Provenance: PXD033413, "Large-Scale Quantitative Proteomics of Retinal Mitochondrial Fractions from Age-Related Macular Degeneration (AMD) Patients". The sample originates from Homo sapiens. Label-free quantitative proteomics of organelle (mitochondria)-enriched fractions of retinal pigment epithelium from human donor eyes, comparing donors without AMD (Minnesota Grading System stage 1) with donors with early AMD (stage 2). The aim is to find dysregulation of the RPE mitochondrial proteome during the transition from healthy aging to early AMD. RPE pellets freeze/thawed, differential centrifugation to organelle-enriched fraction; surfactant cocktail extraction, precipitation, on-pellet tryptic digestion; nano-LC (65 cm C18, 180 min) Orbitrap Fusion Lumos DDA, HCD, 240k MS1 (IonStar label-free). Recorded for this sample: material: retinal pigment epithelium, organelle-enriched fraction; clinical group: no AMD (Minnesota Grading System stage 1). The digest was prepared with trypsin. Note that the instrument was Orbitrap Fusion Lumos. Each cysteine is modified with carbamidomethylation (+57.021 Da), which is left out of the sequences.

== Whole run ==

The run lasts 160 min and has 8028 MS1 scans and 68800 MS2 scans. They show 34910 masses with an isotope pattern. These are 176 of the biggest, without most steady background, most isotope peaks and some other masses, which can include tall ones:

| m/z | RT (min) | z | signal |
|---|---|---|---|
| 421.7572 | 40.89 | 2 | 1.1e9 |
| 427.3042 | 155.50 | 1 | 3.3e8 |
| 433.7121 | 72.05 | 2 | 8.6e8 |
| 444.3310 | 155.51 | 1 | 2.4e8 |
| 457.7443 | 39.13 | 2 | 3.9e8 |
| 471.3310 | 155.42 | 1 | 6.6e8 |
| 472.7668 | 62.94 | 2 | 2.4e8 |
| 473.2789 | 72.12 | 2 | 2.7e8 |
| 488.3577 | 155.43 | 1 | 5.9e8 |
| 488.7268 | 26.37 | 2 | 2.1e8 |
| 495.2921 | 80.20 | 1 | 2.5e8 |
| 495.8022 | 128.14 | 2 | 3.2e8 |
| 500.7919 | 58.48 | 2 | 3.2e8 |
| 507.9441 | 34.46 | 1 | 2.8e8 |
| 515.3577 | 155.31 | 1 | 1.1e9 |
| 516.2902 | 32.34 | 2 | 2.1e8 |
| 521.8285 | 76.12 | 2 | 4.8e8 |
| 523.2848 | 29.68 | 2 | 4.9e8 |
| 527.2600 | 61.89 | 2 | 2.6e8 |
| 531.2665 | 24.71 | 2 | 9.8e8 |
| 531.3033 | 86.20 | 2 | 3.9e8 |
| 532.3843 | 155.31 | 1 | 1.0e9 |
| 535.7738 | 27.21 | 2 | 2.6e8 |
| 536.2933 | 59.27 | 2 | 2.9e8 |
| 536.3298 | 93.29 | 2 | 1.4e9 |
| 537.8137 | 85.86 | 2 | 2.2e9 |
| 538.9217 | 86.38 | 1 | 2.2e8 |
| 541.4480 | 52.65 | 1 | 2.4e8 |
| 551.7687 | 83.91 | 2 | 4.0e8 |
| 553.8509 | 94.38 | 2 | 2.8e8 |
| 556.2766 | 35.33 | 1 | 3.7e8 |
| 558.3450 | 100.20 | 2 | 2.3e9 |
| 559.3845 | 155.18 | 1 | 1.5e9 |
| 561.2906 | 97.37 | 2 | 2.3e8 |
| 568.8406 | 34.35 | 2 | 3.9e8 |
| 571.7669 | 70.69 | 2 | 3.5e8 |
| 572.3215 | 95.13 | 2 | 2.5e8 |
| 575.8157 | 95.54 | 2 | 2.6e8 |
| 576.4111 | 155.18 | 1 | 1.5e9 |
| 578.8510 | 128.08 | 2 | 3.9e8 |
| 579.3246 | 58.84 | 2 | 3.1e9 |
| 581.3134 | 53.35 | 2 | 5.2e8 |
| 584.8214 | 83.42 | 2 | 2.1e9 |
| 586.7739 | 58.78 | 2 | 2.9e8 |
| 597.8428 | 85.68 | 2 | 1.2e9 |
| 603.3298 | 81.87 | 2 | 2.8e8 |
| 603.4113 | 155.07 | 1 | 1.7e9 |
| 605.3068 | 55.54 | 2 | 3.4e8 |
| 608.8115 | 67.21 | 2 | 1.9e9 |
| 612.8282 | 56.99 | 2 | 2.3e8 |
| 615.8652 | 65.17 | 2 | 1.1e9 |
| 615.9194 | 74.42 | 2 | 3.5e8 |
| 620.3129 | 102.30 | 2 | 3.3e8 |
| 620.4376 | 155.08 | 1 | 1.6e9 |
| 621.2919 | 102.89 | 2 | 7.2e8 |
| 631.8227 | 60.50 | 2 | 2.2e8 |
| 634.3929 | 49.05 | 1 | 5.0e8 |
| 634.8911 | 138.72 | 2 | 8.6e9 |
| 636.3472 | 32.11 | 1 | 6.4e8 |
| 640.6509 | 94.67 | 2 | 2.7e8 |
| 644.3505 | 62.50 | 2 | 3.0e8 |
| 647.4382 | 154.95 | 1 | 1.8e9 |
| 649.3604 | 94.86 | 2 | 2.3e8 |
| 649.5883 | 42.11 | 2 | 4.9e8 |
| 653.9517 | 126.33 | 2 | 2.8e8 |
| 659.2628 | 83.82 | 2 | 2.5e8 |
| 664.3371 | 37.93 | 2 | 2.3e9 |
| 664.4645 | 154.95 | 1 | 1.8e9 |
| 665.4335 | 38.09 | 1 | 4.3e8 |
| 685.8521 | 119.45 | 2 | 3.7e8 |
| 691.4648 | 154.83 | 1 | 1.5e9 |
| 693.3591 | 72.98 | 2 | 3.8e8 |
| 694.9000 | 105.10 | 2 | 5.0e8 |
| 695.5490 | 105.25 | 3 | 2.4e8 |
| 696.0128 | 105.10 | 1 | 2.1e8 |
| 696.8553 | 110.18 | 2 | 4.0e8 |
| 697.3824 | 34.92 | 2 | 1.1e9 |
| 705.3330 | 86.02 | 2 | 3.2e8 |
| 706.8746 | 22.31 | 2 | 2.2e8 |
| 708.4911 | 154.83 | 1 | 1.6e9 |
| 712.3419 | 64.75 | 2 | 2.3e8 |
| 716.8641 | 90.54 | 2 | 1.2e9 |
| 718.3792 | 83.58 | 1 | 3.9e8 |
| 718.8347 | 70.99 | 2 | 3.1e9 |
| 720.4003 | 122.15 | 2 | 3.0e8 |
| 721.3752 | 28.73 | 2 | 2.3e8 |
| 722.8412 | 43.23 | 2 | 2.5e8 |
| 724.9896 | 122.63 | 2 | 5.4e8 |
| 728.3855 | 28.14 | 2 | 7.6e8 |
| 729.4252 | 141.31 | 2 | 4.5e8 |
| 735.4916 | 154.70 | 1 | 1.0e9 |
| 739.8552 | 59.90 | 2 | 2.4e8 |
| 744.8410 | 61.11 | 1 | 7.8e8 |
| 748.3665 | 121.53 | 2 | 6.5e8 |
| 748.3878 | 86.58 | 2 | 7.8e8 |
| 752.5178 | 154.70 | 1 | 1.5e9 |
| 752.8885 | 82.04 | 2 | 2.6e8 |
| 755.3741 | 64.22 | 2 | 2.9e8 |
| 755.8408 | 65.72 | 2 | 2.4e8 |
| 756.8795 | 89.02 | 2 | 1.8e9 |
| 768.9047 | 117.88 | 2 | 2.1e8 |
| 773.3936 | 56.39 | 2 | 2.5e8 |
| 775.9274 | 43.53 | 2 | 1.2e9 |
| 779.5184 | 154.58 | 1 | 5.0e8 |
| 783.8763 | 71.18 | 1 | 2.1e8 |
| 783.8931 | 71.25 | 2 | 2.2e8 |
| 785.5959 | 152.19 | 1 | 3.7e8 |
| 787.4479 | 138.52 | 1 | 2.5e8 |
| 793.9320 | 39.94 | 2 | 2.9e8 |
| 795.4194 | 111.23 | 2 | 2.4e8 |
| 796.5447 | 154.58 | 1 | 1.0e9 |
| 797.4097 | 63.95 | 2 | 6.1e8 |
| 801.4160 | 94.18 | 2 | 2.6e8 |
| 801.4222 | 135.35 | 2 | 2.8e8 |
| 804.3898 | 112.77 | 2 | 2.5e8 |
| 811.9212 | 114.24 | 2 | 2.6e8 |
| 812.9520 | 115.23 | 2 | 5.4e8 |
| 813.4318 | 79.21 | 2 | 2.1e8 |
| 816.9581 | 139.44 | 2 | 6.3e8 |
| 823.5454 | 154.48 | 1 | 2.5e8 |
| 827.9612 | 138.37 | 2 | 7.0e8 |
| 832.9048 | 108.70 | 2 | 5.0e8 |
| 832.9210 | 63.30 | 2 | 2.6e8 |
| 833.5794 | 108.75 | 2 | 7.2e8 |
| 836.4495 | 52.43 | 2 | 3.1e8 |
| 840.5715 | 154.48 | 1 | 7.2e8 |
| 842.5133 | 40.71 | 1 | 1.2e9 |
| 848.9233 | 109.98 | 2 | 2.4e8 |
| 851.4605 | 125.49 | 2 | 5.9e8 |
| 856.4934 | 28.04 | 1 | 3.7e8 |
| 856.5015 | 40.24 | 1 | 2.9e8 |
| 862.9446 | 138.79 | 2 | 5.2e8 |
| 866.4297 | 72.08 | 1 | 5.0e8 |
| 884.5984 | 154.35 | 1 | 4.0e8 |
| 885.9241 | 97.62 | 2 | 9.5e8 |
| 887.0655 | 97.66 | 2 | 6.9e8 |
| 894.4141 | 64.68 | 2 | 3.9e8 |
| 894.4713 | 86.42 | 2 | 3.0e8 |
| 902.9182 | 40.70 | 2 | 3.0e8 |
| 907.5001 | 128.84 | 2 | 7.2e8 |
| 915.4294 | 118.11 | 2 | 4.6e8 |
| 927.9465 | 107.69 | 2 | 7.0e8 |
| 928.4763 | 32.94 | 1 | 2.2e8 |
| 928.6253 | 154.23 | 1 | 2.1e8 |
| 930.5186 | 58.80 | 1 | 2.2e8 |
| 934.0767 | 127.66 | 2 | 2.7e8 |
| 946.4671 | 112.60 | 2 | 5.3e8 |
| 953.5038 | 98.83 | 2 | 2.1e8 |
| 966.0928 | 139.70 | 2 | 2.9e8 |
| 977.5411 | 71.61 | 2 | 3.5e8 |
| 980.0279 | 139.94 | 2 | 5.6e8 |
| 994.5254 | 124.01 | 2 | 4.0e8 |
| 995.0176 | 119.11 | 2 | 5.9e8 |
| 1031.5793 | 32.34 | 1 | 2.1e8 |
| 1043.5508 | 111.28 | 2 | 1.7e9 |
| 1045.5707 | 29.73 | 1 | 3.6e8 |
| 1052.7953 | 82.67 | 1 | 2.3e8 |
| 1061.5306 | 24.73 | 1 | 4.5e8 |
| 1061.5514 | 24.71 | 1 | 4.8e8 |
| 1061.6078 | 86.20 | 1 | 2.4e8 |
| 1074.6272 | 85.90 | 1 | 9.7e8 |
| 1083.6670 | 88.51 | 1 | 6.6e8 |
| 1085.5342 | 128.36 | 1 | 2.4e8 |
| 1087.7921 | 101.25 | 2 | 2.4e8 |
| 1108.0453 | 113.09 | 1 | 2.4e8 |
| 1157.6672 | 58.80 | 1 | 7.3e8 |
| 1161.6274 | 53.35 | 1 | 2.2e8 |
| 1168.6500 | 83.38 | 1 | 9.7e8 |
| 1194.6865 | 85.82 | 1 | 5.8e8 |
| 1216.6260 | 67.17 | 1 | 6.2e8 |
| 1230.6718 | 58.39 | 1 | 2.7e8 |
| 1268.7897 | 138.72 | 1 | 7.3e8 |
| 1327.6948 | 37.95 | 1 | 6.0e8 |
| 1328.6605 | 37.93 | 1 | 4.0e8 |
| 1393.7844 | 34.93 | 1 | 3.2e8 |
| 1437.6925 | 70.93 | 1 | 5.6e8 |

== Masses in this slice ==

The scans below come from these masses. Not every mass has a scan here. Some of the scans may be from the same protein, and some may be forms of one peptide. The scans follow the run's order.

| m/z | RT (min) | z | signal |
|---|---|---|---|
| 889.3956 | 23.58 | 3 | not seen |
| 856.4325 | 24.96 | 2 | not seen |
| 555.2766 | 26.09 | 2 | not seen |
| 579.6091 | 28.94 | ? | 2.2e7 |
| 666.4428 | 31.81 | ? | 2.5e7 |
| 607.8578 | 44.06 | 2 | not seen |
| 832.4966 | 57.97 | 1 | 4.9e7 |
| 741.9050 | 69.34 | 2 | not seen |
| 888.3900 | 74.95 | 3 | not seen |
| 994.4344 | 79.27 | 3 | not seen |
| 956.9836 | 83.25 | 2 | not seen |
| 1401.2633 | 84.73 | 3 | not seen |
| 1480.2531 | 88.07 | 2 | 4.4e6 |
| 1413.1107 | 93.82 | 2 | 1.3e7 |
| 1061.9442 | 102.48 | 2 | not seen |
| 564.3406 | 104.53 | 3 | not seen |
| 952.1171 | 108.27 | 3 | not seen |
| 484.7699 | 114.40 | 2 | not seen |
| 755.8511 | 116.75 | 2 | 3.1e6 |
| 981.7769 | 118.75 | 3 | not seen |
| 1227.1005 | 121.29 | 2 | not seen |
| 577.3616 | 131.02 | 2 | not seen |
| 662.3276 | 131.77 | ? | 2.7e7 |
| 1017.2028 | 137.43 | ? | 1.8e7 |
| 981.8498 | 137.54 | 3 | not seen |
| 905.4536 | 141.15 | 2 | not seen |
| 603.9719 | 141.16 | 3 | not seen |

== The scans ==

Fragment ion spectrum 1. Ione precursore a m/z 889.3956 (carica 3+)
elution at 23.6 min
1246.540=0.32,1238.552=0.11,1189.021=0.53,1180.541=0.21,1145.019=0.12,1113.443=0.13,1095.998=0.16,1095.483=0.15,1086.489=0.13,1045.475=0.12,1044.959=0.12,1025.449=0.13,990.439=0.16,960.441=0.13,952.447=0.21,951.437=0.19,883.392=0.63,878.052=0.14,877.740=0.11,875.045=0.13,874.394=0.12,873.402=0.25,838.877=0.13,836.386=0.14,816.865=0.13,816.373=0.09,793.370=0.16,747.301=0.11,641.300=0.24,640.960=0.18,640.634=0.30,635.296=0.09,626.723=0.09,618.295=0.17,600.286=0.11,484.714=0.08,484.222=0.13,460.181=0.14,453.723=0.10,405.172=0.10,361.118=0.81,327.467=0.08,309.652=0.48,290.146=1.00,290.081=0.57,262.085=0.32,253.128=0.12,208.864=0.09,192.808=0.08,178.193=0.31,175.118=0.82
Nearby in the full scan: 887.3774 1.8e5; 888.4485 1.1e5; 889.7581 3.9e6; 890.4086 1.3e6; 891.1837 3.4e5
Possible sequences: {"CEAVTADSRPHSPQYPHDGRDDR": "very likely, 90%"}
Protein: 5,6-dihydroxyindole-2-carboxylic acid oxidase (TYRP1, P17643)
Assignments: 175.12 (y1+); 262.09 (a2+); 290.08 (b2+); 290.15 (y2+); 309.65 (y5++); 361.12 (b3+); 405.17 (y3+); 460.18 (b4+); 484.22 (y8++); 600.29 (y5-H2O+); 618.30 (y5+); 747.30 (b7+); 838.88 (y14++); 883.39 (prec-H2O+++); 951.44 (y16-H2O++); 960.44 (y16++); 990.44 (b9+); 1044.96 (b19-NH3++); 1095.48 (y19-NH3++); 1145.02 (y20-NH3++); 1180.54 (y21-NH3++); 1189.02 (b21++); 1246.54 (b22++)

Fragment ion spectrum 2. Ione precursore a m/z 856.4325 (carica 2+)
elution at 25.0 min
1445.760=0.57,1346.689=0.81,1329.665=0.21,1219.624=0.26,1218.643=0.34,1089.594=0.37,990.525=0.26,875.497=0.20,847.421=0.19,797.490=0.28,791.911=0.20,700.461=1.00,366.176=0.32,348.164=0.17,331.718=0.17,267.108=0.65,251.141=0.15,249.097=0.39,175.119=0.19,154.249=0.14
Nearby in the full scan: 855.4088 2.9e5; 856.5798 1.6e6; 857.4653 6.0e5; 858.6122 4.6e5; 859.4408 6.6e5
Possible sequences: {"EHVQEVDTTEQLKR": "near certain, 99%"}
Protein: Myelin regulatory factor (MYRF, Q9Y2G1)
Assignments: 175.12 (y1+); 249.10 (b2-H2O+); 267.11 (b2+); 348.16 (b3-H2O+); 366.18 (b3+); 791.91 (y13++); 847.42 (prec-H2O++); 875.50 (y7+); 990.53 (y8+); 1089.59 (y9+); 1218.64 (y10+); 1329.67 (y11-NH3+); 1346.69 (y11+); 1445.76 (y12+)

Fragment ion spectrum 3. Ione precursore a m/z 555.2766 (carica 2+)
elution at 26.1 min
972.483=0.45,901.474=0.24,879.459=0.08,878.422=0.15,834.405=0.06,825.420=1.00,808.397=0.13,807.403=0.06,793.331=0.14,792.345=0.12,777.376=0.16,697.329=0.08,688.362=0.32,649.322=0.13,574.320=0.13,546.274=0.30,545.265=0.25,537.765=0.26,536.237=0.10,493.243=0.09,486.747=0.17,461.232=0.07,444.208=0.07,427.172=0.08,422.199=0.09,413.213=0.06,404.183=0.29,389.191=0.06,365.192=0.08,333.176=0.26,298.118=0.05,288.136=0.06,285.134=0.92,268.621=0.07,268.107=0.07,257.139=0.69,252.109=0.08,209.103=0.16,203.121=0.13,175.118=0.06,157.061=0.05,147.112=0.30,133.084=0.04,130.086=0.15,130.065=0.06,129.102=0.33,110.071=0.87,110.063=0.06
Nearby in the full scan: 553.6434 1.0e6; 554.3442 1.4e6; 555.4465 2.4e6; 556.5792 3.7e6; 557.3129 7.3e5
Possible sequences: {"HFHNLQGEK": "near certain, 99%"}
Protein: Retinol dehydrogenase 11 (RDH11, Q8TC12)
Assignments: 110.07 (imm. H); 129.10 (y1-H2O+); 130.09 (y1-NH3+); 147.11 (y1+); 252.11 (int(HN)); 257.14 (a2+); 268.62 (b4++); 285.13 (b2+); 333.18 (y3+); 365.19 (int(HNL)); 389.19 (b6++); 404.18 (b3-H2O+); 413.21 (y7++); 422.20 (b3+); 444.21 (y4-NH3+); 461.23 (y4+); 486.75 (y8++); 536.24 (b4+); 546.27 (prec-H2O++); 574.32 (y5+); 649.32 (b5+); 688.36 (y6+); 777.38 (b6+); 807.40 (y7-H2O+); 808.40 (y7-NH3+); 825.42 (y7+); 834.41 (b7+); 972.48 (y8+)

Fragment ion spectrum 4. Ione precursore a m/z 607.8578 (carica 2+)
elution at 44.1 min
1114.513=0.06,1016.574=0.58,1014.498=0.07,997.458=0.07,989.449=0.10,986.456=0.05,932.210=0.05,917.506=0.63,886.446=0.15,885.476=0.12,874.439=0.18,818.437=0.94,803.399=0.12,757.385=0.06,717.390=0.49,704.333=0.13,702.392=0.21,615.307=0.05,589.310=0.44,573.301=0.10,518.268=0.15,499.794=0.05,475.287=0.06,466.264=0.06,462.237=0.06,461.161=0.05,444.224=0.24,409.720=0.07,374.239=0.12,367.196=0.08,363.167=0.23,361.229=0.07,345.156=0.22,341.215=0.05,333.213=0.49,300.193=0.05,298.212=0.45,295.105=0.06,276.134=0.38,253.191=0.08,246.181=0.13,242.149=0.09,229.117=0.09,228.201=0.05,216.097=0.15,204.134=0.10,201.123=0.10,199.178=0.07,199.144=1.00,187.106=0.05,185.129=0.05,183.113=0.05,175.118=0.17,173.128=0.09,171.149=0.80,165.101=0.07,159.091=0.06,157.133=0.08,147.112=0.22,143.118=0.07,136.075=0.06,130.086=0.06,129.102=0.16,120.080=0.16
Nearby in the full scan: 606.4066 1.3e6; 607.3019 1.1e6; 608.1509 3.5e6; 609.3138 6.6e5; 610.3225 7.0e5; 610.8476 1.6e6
Possible sequences: {"VVVVTGANTGIGK": "near certain, 99%"}
Protein: Retinol dehydrogenase 11 (RDH11, Q8TC12)
Assignments: 129.10 (y1-H2O+); 130.09 (y1-NH3+); 147.11 (y1+); 171.15 (a2+); 173.13 (int(VT-CO)); 183.11 (int(VT-H2O)); 187.11 (y2-NH3+); 199.14 (b2+); 201.12 (int(VT)); 204.13 (y2+); 216.10 (int(NT)); 298.21 (b3+); 300.19 (y3-NH3+); 374.24 (y4+); 409.72 (y9++); 475.29 (y5+); 717.39 (y8+); 818.44 (y9+); 917.51 (y10+); 1016.57 (y11+)

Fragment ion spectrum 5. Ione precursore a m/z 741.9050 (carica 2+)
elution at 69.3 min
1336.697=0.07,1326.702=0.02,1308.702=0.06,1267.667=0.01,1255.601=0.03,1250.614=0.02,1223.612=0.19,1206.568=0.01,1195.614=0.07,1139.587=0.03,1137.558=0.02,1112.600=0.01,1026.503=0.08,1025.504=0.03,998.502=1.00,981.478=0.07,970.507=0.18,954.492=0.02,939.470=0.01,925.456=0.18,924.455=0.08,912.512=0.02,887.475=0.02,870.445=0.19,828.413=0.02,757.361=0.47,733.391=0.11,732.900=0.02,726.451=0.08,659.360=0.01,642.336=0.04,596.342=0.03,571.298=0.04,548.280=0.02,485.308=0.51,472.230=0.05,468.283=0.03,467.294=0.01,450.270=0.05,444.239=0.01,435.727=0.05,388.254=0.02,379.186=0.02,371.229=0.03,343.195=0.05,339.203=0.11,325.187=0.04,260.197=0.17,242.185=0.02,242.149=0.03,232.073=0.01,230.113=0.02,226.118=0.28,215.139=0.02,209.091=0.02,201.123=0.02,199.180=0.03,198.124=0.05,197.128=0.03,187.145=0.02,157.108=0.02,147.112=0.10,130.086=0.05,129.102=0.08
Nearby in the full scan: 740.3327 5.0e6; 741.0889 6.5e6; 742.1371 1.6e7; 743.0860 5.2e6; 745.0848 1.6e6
Possible sequences: {"RWEVADLQPQLK": "near certain, 99%"}
Protein: Cytochrome b-c1 complex subunit 2, mitochondrial (UQCRC2, P22695)
Assignments: 129.10 (y1-H2O+); 130.09 (y1-NH3+); 147.11 (y1+); 198.12 (int(QP-CO)); 226.12 (int(QP)); 242.15 (int(LQ)); 242.19 (y2-H2O+); 260.20 (y2+); 339.20 (int(LQP)); 371.23 (y3-NH3+); 379.19 (b6++); 388.25 (y3+); 435.73 (b7++); 444.24 (a3+); 467.29 (y4-H2O+); 468.28 (y4-NH3+); 472.23 (b3+); 485.31 (y4+); 548.28 (b9++); 571.30 (b4+); 596.34 (y5-NH3+); 642.34 (b5+); 726.45 (y6+); 732.90 (prec-H2O++); 733.39 (prec-NH3++); 757.36 (b6+); 870.45 (b7+); 912.51 (y8+); 970.51 (a8+); 981.48 (b8-NH3+); 998.50 (b8+); 1195.61 (a10+); 1223.61 (b10+); 1308.70 (y11-H2O+); 1326.70 (y11+); 1336.70 (b11+)

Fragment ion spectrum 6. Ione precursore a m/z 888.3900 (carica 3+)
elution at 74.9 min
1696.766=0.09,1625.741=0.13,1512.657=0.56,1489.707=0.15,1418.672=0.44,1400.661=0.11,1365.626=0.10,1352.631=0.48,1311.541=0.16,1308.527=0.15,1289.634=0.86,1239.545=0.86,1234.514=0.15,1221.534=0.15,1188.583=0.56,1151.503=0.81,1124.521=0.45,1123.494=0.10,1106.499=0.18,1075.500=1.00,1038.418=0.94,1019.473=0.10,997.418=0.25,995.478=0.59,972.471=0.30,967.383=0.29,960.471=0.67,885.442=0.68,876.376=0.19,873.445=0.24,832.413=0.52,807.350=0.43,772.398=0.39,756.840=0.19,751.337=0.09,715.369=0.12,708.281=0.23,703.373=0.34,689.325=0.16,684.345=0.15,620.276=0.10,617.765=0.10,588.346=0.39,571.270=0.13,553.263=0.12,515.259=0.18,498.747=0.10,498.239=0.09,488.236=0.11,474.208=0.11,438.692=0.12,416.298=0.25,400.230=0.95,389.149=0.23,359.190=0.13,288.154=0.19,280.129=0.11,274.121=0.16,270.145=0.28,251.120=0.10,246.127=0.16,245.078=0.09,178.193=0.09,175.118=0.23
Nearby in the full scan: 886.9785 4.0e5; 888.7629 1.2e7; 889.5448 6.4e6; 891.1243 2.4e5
Possible sequences: {"KGDEYDVCAICLDEYEDGDKLR": "near certain, 99%"}
Protein: E3 ubiquitin-protein ligase RNF13 (RNF13, O43567)
Assignments: 175.12 (y1+); 245.08 (int(DE)); 246.13 (int(IC-CO)); 274.12 (int(IC)); 389.15 (int(CLD)); 416.30 (y3+); 498.24 (y8++); 588.35 (y5+); 620.28 (y10++); 703.37 (y6+); 708.28 (b6+); 756.84 (y12++); 807.35 (b7+); 832.41 (y7+); 967.38 (b8+); 995.48 (y8+); 1038.42 (b9+); 1106.50 (y9-H2O+); 1124.52 (y9+); 1151.50 (b10+); 1221.53 (y10-H2O+); 1239.55 (y10+); 1311.54 (b11+); 1352.63 (y11+); 1512.66 (y12+); 1625.74 (y13+); 1696.77 (y14+)
Probably mixed in: SSLAETLDSTGSLDPQR [z=2] - 288.15 (b3+); 359.19 (b4+); 400.23 (y3+); 488.24 (b5+); 515.26 (y4+); 715.37 (y6+); 772.40 (y7+); 873.45 (y8+); 960.47 (y9+); 1075.50 (y10+); 1188.58 (y11+); 1289.63 (y12+); 1418.67 (y13+); 1489.71 (y14+)

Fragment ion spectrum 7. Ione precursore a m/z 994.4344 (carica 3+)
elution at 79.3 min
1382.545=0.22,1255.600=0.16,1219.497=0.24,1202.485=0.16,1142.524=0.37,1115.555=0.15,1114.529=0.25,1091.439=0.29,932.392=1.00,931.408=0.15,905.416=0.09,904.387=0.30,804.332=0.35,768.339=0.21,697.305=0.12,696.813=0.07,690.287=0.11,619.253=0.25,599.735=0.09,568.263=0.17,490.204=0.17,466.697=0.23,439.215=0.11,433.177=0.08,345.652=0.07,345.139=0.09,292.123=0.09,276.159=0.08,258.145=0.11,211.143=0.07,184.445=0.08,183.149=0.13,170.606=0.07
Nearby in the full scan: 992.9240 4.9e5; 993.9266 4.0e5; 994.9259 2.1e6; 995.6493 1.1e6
Possible sequences: {"RSMDEANQPLLTDQYQCYAEEYEK": "near certain, 99%"}
Protein: 5,6-dihydroxyindole-2-carboxylic acid oxidase (TYRP1, P17643)
Assignments: 183.15 (int(PL-CO)); 211.14 (int(PL)); 258.15 (y2-H2O+); 276.16 (y2+); 345.14 (int(TDQ)); 345.65 (b6++); 439.22 (y3+); 466.70 (b8++); 490.20 (b4+); 568.26 (y4+); 619.25 (b5+); 690.29 (b6+); 697.31 (y5+); 768.34 (y6+); 804.33 (b7+); 931.41 (y7+); 932.39 (b8+); 1091.44 (y8+); 1114.53 (a10+); 1142.52 (b10+); 1202.49 (y9-NH3+); 1219.50 (y9+); 1255.60 (b11+); 1382.55 (y10+)

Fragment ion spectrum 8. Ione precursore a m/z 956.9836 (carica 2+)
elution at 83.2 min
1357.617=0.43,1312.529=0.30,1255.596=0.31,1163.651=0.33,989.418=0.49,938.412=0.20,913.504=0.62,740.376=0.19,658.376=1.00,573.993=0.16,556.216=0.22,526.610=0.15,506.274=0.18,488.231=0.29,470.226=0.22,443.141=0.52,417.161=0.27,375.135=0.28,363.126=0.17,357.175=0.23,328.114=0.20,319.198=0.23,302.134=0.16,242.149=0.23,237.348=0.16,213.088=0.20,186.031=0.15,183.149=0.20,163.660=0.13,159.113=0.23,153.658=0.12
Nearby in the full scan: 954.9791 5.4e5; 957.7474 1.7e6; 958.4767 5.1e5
Possible sequences: {"SVDDVFSPSHAIPIETAK": "very likely, 90%"}
Protein: Phospholipase ABHD3 (ABHD3, Q8WU67)
Assignments: 159.11 (a2+); 302.13 (b3+); 319.20 (y3+); 417.16 (b4+); 506.27 (int(PSHAI)); 658.38 (y6+); 1163.65 (y11+); 1255.60 (b12+)

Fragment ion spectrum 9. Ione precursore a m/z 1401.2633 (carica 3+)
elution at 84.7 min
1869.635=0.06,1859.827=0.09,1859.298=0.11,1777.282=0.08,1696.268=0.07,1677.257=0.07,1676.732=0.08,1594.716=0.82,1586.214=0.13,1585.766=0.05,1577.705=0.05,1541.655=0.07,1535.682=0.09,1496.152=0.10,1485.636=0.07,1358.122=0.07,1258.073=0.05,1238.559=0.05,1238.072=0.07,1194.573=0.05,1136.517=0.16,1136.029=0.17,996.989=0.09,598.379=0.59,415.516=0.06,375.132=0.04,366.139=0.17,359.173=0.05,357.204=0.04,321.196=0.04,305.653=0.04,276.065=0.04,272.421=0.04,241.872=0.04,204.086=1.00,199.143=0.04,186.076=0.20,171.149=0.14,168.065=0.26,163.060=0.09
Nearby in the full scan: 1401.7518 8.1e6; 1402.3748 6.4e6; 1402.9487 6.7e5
Possible sequences: no peptide assigned

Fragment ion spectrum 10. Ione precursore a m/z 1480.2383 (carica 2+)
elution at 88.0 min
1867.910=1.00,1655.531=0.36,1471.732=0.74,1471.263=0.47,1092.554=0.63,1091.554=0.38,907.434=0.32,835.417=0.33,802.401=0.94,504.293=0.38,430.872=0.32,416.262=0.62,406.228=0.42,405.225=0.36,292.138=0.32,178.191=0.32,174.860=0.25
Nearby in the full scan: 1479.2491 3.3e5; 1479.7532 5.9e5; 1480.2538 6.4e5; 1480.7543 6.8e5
Possible sequences: unknown
A peptide near this m/z would explain some peaks: GPHLVQSDGTVPFWAHAGNAIPSSDQIR [z=2] - 292.14 (b3+); 405.23 (b4+); 416.26 (y3+); 504.29 (b5+); 802.40 (y7+); 1091.55 (b11+)

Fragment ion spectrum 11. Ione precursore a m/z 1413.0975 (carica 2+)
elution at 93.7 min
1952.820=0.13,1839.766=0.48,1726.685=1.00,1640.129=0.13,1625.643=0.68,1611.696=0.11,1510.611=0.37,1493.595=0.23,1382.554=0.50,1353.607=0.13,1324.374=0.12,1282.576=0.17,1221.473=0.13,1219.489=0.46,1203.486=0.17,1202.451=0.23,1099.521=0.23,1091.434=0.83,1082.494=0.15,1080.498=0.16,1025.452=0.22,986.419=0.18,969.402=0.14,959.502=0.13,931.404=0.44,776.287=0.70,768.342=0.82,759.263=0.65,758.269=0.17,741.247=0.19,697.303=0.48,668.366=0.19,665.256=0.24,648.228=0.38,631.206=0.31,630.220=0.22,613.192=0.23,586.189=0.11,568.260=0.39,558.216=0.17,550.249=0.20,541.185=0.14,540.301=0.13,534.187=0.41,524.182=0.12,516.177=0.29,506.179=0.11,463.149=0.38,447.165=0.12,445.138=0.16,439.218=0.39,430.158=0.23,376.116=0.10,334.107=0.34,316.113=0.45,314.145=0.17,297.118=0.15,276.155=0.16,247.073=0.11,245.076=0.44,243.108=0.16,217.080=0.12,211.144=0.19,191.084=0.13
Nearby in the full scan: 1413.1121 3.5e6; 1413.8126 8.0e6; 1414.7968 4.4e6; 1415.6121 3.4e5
Against scan 7, this peptide measures about 156.10 Da lighter. Recurring here: scan 7's y3+, y4+, y5+, y6+, y7+, y8+, y9+ and y10+. Shifted by that mass: that scan's b4+ to 334.11 (b3+ here), b5+ to 463.15 (b4+ here), b6+ to 534.19 (b5+ here), b7+ to 648.23 (b6+ here), b8+ to 776.29 (b7+ here).
Possible sequences: {"SMDEANQPLLTDQYQCYAEEYEK": "near certain, 99%"}
Protein: 5,6-dihydroxyindole-2-carboxylic acid oxidase (TYRP1, P17643)
Assignments: 191.08 (a2+); 211.14 (int(PL)); 217.08 (int(TD)); 243.11 (int(NQ)); 245.08 (int(DE)); 247.07 (int(MD)); 276.16 (y2+); 314.15 (int(ANQ)); 316.11 (int(DEA)); 334.11 (b3+); 376.12 (int(MDE)); 430.16 (int(DEAN)); 439.22 (y3+); 445.14 (b4-H2O+); 463.15 (b4+); 516.18 (b5-H2O+); 524.18 (int(CYAE)); 534.19 (b5+); 540.30 (int(PLLTD)); 550.25 (y4-H2O+); 568.26 (y4+); 630.22 (b6-H2O+); 631.21 (b6-NH3+); 648.23 (b6+); 697.30 (y5+); 758.27 (b7-H2O+); 759.26 (b7-NH3+); 768.34 (y6+); 776.29 (b7+); 931.40 (y7+); 969.40 (b9-NH3+); 986.42 (b9+); 1025.45 (y16++); 1091.43 (y8+); 1219.49 (y9+); 1382.55 (y10+); 1493.60 (y11-NH3+); 1510.61 (y11+); 1625.64 (y12+); 1726.69 (y13+); 1839.77 (y14+)

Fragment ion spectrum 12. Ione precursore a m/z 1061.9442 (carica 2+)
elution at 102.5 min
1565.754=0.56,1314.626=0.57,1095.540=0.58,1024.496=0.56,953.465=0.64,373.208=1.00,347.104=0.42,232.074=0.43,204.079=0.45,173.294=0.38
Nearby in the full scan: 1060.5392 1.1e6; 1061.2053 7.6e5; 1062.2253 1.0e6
Possible sequences: {"CADGEYNSMAAAFFNTPEK": "very likely, 90%"}
Protein: H(+)/Cl(-) exchange transporter 7 (CLCN7, P51798)
Assignments: 204.08 (a2+); 232.07 (b2+); 347.10 (b3+); 373.21 (y3+); 953.47 (y8+); 1024.50 (y9+); 1095.54 (y10+)

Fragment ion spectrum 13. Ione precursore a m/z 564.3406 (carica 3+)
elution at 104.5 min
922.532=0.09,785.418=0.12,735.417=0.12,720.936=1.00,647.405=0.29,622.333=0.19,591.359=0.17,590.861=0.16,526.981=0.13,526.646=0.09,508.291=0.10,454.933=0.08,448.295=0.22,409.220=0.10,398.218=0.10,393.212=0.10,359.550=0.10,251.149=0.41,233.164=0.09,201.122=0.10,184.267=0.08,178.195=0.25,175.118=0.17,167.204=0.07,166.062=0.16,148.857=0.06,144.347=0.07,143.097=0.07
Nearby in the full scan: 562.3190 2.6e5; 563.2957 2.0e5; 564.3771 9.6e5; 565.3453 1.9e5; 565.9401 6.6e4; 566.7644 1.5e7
Possible sequences: {"LHFIIGN[+0.9840]GILRPALR": "very likely, 85%", "something unlisted": "long shot, 15%"}
Protein: Unconventional myosin-VIIa (MYO7A, Q13402)
Assignments: 175.12 (y1+); 251.15 (b2+); 398.22 (b3+); 448.30 (y8++); 526.65 (y14+++); 526.98 (y14+++ M+1); 590.86 (y11++); 591.36 (y11++ M+1); 647.41 (y12++); 720.94 (y13++)

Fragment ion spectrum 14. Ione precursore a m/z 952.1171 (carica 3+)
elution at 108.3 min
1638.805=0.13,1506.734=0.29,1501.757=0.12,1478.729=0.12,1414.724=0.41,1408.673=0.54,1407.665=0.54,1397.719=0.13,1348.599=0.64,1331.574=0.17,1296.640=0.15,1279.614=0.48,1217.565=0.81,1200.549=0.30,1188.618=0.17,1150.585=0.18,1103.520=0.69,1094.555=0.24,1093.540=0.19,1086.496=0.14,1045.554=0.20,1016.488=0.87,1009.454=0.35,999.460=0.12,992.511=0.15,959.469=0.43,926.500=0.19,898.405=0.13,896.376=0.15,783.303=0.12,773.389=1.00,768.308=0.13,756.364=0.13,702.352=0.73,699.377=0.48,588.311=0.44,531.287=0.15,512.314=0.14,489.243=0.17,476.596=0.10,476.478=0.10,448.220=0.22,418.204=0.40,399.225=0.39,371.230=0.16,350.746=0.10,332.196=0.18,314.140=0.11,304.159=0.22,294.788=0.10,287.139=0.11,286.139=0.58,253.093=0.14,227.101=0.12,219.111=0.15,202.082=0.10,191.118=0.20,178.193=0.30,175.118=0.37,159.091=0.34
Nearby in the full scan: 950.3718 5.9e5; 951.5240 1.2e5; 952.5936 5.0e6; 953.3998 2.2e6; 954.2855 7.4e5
Possible sequences: {"GDLIILDHDTGEQVMNSGWANGINER": "near certain, 99%"}
Protein: Unconventional myosin-VIIa (MYO7A, Q13402)
Assignments: 159.09 (imm. W); 175.12 (y1+); 202.08 (int(NS)); 253.09 (int(DH)); 286.14 (b3+); 287.14 (y2-NH3+); 304.16 (y2+); 371.23 (a4+); 399.23 (b4+); 418.20 (y3+); 512.31 (b5+); 531.29 (y4+); 588.31 (y5+); 702.35 (y6+); 756.36 (y7-NH3+); 773.39 (y7+); 959.47 (y8+); 992.51 (b9+); 999.46 (y9-NH3+); 1016.49 (y9+); 1086.50 (y10-NH3+); 1093.54 (b10+); 1103.52 (y10+); 1150.59 (b11+); 1200.55 (y11-NH3+); 1217.57 (y11+); 1279.61 (b12+); 1331.57 (y12-NH3+); 1348.60 (y12+); 1407.67 (b13+); 1408.67 (b13+ M+1); 1506.73 (b14+)
Probably mixed in: AFLASPEYVNLPINGNGK [z=2] - 219.11 (b2+); 332.20 (b3+); 489.24 (y5+); 699.38 (y7+); 926.50 (y9+); 1414.72 (y13+); 1501.76 (y14+)

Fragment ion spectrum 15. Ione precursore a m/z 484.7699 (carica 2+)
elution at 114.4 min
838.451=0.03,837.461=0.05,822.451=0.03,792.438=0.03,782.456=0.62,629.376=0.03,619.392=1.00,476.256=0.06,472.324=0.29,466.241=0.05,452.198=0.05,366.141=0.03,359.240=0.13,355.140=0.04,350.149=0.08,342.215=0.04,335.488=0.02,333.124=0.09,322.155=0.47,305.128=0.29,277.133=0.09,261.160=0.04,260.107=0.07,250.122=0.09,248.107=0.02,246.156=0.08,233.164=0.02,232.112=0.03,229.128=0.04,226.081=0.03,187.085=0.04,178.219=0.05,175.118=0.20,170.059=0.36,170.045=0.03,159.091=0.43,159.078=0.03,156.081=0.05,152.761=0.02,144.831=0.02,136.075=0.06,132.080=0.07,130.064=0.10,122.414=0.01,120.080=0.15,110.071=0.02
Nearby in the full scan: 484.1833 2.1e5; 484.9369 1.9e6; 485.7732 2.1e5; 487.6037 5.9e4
Possible sequences: {"WYFLLAR": "near certain, 99%"}
Protein: Medium-chain specific acyl-CoA dehydrogenase, mitochondrial (ACADM, P11310) (or a close relative)
Assignments: 120.08 (imm. F); 136.08 (imm. Y); 159.09 (imm. W); 175.12 (y1+); 229.13 (y2-NH3+); 233.16 (int(FL-CO)); 246.16 (y2+); 261.16 (int(FL)); 322.16 (a2+); 342.22 (y3-NH3+); 350.15 (b2+); 359.24 (y3+); 472.32 (y4+); 476.26 (prec-NH3++); 619.39 (y5+); 782.46 (y6+)

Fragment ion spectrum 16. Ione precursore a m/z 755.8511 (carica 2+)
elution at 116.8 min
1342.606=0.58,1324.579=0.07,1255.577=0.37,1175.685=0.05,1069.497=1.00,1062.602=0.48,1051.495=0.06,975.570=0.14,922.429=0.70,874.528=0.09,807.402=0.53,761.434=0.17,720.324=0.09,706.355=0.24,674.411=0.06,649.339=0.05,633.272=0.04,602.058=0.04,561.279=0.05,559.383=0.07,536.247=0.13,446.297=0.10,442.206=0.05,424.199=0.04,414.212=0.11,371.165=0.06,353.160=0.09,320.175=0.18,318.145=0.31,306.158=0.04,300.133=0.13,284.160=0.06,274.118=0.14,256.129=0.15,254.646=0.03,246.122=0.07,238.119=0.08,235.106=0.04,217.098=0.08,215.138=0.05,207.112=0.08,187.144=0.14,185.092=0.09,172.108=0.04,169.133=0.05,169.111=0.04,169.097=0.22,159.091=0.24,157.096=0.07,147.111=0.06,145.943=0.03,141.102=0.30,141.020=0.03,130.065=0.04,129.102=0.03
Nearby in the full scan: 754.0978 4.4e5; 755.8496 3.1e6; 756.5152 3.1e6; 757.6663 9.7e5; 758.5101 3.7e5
Possible sequences: {"APSWFDTGLSEMR[+14.0157]": "toss-up, 60%", "APSWFDTGLSE[+14.0157]MR": "long shot, 30%"}
Same sequence; the site is what is uncertain.
Protein: Alpha-crystallin B chain (CRYAB, P02511)
Assignments, taking the likeliest candidate: 141.10 (a2+); 157.10 (int(PS-CO)); 159.09 (imm. W); 169.10 (b2+); 172.11 (y1-NH3+); 185.09 (int(PS)); 238.12 (b3-H2O+); 246.12 (int(SW-CO)); 256.13 (b3+); 274.12 (int(SW)); 320.18 (y2+); 414.21 (a4+); 424.20 (b4-H2O+); 442.21 (b4+); 536.25 (y4+); 649.34 (y5+); 706.36 (y6+); 807.40 (y7+); 922.43 (y8+); 1051.50 (y9-H2O+); 1069.50 (y9+); 1255.58 (y10+); 1342.61 (y11+)

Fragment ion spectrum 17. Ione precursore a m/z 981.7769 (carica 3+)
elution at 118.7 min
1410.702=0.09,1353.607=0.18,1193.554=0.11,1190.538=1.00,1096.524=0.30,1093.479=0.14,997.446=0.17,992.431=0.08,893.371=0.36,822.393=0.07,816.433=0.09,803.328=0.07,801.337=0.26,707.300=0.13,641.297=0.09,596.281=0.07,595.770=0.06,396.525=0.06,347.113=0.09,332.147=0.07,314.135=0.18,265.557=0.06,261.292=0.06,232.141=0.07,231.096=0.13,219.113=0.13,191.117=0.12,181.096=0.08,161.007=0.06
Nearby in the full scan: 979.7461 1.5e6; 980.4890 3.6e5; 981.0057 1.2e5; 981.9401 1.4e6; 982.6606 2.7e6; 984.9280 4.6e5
Possible sequences: {"FLQDHCPVVTETYYPTVWCWEGR": "near certain, 99%"}
Protein: Phospholipase ABHD3 (ABHD3, Q8WU67)
Assignments: 181.10 (y3++); 231.10 (int(TE)); 232.14 (y2+); 314.14 (int(TET-H2O)); 332.15 (int(TET)); 595.77 (y9++); 641.30 (b5+); 707.30 (y5+); 801.34 (b6+); 893.37 (y6+); 992.43 (y7+); 997.45 (b8+); 1093.48 (y8+); 1096.52 (b9+); 1190.54 (y9+); 1353.61 (y10+)

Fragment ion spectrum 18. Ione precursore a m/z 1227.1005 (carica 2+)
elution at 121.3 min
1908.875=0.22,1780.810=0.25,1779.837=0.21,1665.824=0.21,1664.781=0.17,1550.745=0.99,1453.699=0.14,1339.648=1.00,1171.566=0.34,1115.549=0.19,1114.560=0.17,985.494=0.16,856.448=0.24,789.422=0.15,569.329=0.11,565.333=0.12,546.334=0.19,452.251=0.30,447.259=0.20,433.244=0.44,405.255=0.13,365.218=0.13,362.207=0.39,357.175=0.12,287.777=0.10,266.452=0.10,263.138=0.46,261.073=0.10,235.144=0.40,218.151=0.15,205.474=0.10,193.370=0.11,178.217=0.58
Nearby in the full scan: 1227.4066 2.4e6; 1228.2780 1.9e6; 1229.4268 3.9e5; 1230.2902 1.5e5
Possible sequences: {"YVVALQDNPNPAGEESGFLSFAK": "near certain, 99%"}
Protein: Unconventional myosin-VIIa (MYO7A, Q13402)
Assignments: 218.15 (y2+); 235.14 (a2+); 263.14 (b2+); 357.18 (int(LQD)); 362.21 (b3+); 365.22 (y3+); 433.24 (b4+); 452.25 (y4+); 546.33 (b5+); 565.33 (y5+); 789.42 (b7+); 856.45 (y8+); 985.49 (y9+); 1114.56 (b10+); 1171.57 (y11+); 1339.65 (b13+); 1453.70 (y14+); 1550.75 (y15+); 1664.78 (y16+); 1779.84 (y17+)

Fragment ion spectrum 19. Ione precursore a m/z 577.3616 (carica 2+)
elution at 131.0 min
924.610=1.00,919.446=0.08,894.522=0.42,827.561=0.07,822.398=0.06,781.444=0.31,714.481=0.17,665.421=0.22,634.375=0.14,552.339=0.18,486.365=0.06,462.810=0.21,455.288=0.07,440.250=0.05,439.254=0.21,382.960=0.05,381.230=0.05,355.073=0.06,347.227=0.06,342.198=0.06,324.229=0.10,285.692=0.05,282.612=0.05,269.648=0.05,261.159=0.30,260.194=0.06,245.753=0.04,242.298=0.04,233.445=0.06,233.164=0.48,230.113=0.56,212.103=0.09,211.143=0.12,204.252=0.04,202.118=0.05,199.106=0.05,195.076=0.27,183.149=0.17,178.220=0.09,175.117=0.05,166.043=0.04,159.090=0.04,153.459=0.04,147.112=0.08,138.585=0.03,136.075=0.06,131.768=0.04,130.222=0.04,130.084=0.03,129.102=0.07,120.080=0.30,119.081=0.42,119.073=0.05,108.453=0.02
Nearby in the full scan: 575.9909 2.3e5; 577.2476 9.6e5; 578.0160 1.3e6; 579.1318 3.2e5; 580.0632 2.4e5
Possible sequences: {"TQPILDILLK": "likely, 70%", "TQPIVEILLK": "long shot, 20%"}
The evidence is split between these peptides.
Protein: Calcium-binding protein 39 (CAB39, Q9Y376), if the peptide is right
Assignments, taking the likeliest candidate: 129.10 (y1-H2O+); 130.08 (y1-NH3+); 147.11 (y1+); 183.15 (int(PI-CO)); 202.12 (a2+); 211.14 (int(PI)); 212.10 (b2-H2O+); 230.11 (b2+); 260.19 (y2+); 324.23 (int(PIL)); 439.25 (int(PILD)); 440.25 (b4+); 455.29 (int(ILDI)); 462.81 (y8++); 486.37 (y4+); 552.34 (int(PILDI)); 665.42 (int(PILDIL)); 714.48 (y6+); 781.44 (b7+); 827.56 (y7+); 894.52 (b8+); 924.61 (y8+)

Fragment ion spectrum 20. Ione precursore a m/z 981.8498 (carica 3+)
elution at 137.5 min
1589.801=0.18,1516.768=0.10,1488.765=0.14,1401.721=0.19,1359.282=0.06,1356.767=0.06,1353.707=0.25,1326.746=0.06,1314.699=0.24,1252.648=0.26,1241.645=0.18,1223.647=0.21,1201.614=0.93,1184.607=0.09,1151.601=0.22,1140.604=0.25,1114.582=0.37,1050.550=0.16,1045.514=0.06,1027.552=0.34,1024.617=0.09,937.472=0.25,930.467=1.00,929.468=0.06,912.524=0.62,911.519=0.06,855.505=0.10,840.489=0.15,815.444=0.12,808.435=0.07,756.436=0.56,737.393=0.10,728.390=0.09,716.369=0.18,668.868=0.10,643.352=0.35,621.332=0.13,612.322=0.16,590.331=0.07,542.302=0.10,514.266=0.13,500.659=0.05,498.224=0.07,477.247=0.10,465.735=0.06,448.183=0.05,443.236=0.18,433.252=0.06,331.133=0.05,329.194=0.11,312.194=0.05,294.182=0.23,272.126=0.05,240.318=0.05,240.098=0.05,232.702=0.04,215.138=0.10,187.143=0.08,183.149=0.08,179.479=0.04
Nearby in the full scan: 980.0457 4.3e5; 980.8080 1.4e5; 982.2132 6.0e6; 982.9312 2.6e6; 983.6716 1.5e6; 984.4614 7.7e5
Possible sequences: {"YRIPADVDPLTITSSLSSDGVLTVNGPR": "near certain, 99%"}
Protein: Alpha-crystallin B chain (CRYAB, P02511)
Assignments: 187.14 (int(LT-CO)); 215.14 (int(LT)); 272.13 (int(DGV)); 294.18 (int(PLT-H2O)); 312.19 (int(PLT)); 329.19 (y3+); 433.25 (b3+); 443.24 (y4+); 465.74 (b8++); 514.27 (b9++); 542.30 (y5+); 612.32 (b11-H2O++); 621.33 (b11++); 643.35 (y6+); 668.87 (b12-H2O++); 716.37 (b6+); 728.39 (b13++); 756.44 (y7+); 815.44 (b7+); 855.51 (y8+); 912.52 (y9+); 930.47 (b8+); 1027.55 (y10+); 1114.58 (y11+); 1140.60 (b10+); 1184.61 (y12-NH3+); 1201.61 (y12+); 1223.65 (b11-H2O+); 1241.65 (b11+); 1314.70 (y13+); 1401.72 (y14+); 1488.77 (y15+); 1589.80 (y16+)

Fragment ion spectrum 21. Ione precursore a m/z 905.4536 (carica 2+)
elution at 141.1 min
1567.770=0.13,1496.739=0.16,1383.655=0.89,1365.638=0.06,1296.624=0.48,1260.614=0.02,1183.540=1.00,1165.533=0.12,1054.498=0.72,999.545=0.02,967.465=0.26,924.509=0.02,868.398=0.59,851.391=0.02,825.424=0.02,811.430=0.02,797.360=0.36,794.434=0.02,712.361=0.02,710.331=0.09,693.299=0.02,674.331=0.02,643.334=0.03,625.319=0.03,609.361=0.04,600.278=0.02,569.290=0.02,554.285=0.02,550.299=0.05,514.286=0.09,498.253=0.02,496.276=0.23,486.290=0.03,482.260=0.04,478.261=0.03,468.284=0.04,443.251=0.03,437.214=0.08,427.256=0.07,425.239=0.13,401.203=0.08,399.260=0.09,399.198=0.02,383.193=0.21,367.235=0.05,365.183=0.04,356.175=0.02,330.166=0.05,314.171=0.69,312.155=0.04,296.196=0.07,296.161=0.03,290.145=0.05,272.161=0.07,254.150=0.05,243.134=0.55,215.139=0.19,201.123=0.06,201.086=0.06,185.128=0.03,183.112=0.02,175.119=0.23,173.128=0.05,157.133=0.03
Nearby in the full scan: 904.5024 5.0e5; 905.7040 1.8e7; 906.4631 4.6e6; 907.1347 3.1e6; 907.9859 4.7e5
Possible sequences: {"IEALSIESVASCLFDR": "near certain, 99%"}
Protein: Membrane frizzled-related protein (MFRP, Q9BY79)
Assignments: 157.13 (int(AL-CO)); 173.13 (int(LS-CO)); 175.12 (y1+); 183.11 (int(LS-H2O)); 185.13 (int(AL)); 201.09 (int(EA)); 201.12 (int(LS)); 215.14 (a2+); 243.13 (b2+); 254.15 (int(ALS-H2O)); 272.16 (int(ALS)); 290.15 (y2+); 296.16 (b3-H2O+); 312.16 (int(SIE-H2O)); 314.17 (b3+); 330.17 (int(SIE)); 399.26 (a4+); 401.20 (int(EALS)); 427.26 (b4+); 437.21 (y3+); 443.25 (int(LSIE)); 486.29 (a5+); 496.28 (b5-H2O+); 514.29 (b5+); 550.30 (y4+); 609.36 (b6-H2O+); 693.30 (y5-NH3+); 710.33 (y5+); 797.36 (y6+); 868.40 (y7+); 924.51 (b9-H2O+); 967.47 (y8+); 1054.50 (y9+); 1165.53 (y10-H2O+); 1183.54 (y10+); 1260.61 (b12+); 1296.62 (y11+); 1365.64 (y12-H2O+); 1383.66 (y12+); 1496.74 (y13+); 1567.77 (y14+)

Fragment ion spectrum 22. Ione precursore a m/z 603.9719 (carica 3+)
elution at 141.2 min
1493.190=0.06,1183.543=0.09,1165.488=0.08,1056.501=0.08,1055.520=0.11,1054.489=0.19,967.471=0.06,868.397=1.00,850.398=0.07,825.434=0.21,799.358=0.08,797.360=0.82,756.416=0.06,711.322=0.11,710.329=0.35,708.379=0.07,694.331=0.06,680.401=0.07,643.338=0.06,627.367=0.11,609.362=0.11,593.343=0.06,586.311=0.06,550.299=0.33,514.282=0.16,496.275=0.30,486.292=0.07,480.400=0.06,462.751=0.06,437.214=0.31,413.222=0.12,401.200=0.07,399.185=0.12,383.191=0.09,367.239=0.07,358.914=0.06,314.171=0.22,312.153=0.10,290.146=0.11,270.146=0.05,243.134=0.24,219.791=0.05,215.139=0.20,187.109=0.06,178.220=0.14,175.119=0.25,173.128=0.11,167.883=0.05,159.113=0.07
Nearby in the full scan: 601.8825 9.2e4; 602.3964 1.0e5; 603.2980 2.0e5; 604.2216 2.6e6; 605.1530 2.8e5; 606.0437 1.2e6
Same neutral mass as scan 21, in a different charge state and at about the same time. The peaks in common include that scan's y3+, y4+, y5+, y6+, y7+, y8+, y9+ and y10+.
Possible sequences: {"IEALSIESVASCLFDR": "near certain, 98%"}
Protein: Membrane frizzled-related protein (MFRP, Q9BY79)
Assignments: 159.11 (int(SV-CO)); 175.12 (y1+); 187.11 (int(SV)); 215.14 (a2+); 243.13 (b2+); 290.15 (y2+); 314.17 (b3+); 399.19 (y6++); 401.20 (int(EALS)); 437.21 (y3+); 486.29 (a5+); 496.28 (b5-H2O+); 514.28 (b5+); 550.30 (y4+); 609.36 (b6-H2O+); 627.37 (b6+); 710.33 (y5+); 756.42 (b7+); 797.36 (y6+); 825.43 (b8-H2O+); 850.40 (y7-H2O+); 868.40 (y7+); 967.47 (y8+); 1054.49 (y9+); 1183.54 (y10+)

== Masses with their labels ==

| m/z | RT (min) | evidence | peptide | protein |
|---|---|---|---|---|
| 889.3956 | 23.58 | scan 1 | CEAVTADSRPHSPQYPHDGRDDR | TYRP1 |
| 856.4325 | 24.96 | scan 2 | EHVQEVDTTEQLKR | MYRF |
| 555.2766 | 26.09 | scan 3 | HFHNLQGEK | RDH11 |
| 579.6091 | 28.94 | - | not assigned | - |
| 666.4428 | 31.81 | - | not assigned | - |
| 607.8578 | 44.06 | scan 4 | VVVVTGANTGIGK | RDH11 |
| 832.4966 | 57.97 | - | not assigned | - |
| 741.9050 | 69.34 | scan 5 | RWEVADLQPQLK | UQCRC2 |
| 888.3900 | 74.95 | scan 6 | KGDEYDVCAICLDEYEDGDKLR | RNF13 |
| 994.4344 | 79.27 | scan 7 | RSMDEANQPLLTDQYQCYAEEYEK | TYRP1 |
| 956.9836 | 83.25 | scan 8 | SVDDVFSPSHAIPIETAK | ABHD3 |
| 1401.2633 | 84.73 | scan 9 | not assigned | - |
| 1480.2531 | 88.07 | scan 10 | not assigned | - |
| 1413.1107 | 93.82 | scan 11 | SMDEANQPLLTDQYQCYAEEYEK | TYRP1 |
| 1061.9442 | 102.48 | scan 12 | CADGEYNSMAAAFFNTPEK | CLCN7 |
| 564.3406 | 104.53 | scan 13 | LHFIIGN[+0.9840]GILRPALR | MYO7A |
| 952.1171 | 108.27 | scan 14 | GDLIILDHDTGEQVMNSGWANGINER | MYO7A |
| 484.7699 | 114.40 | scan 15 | WYFLLAR | ACADM (or a close relative) |
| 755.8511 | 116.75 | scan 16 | APSWFDTGLSEMR[+14.0157] (site uncertain) | CRYAB |
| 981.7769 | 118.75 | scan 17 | FLQDHCPVVTETYYPTVWCWEGR | ABHD3 |
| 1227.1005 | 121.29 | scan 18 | YVVALQDNPNPAGEESGFLSFAK | MYO7A |
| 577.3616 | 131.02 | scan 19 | TQPILDILLK (uncertain) | CAB39, if the peptide is right |
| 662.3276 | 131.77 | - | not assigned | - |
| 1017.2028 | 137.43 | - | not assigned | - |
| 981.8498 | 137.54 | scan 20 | YRIPADVDPLTITSSLSSDGVLTVNGPR | CRYAB |
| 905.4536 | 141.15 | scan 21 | IEALSIESVASCLFDR | MFRP |
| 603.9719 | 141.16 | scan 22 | IEALSIESVASCLFDR | MFRP |

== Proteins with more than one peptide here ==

- Scans 1, 7 and 11: 3 peptides of 5,6-dihydroxyindole-2-carboxylic acid oxidase (TYRP1, P17643). These scans cover residues 65-87 and 505-528 of its 537 residues.
- Scans 3 and 4: 2 peptides of Retinol dehydrogenase 11 (RDH11, Q8TC12). These scans cover residues 43-55 and 186-194 of its 318 residues.
- Scans 8 and 17: 2 peptides of Phospholipase ABHD3 (ABHD3, Q8WU67). These scans cover residues 68-90 and 343-360 of its 409 residues.
- Scans 13, 14 and 18: 3 peptides of Unconventional myosin-VIIa (MYO7A, Q13402). These scans cover residues 1154-1168 and 1607-1655 of its 2215 residues.
- Scans 16 and 20: 2 peptides of Alpha-crystallin B chain (CRYAB, P02511). These scans cover residues 57-69 and 122-149 of its 175 residues.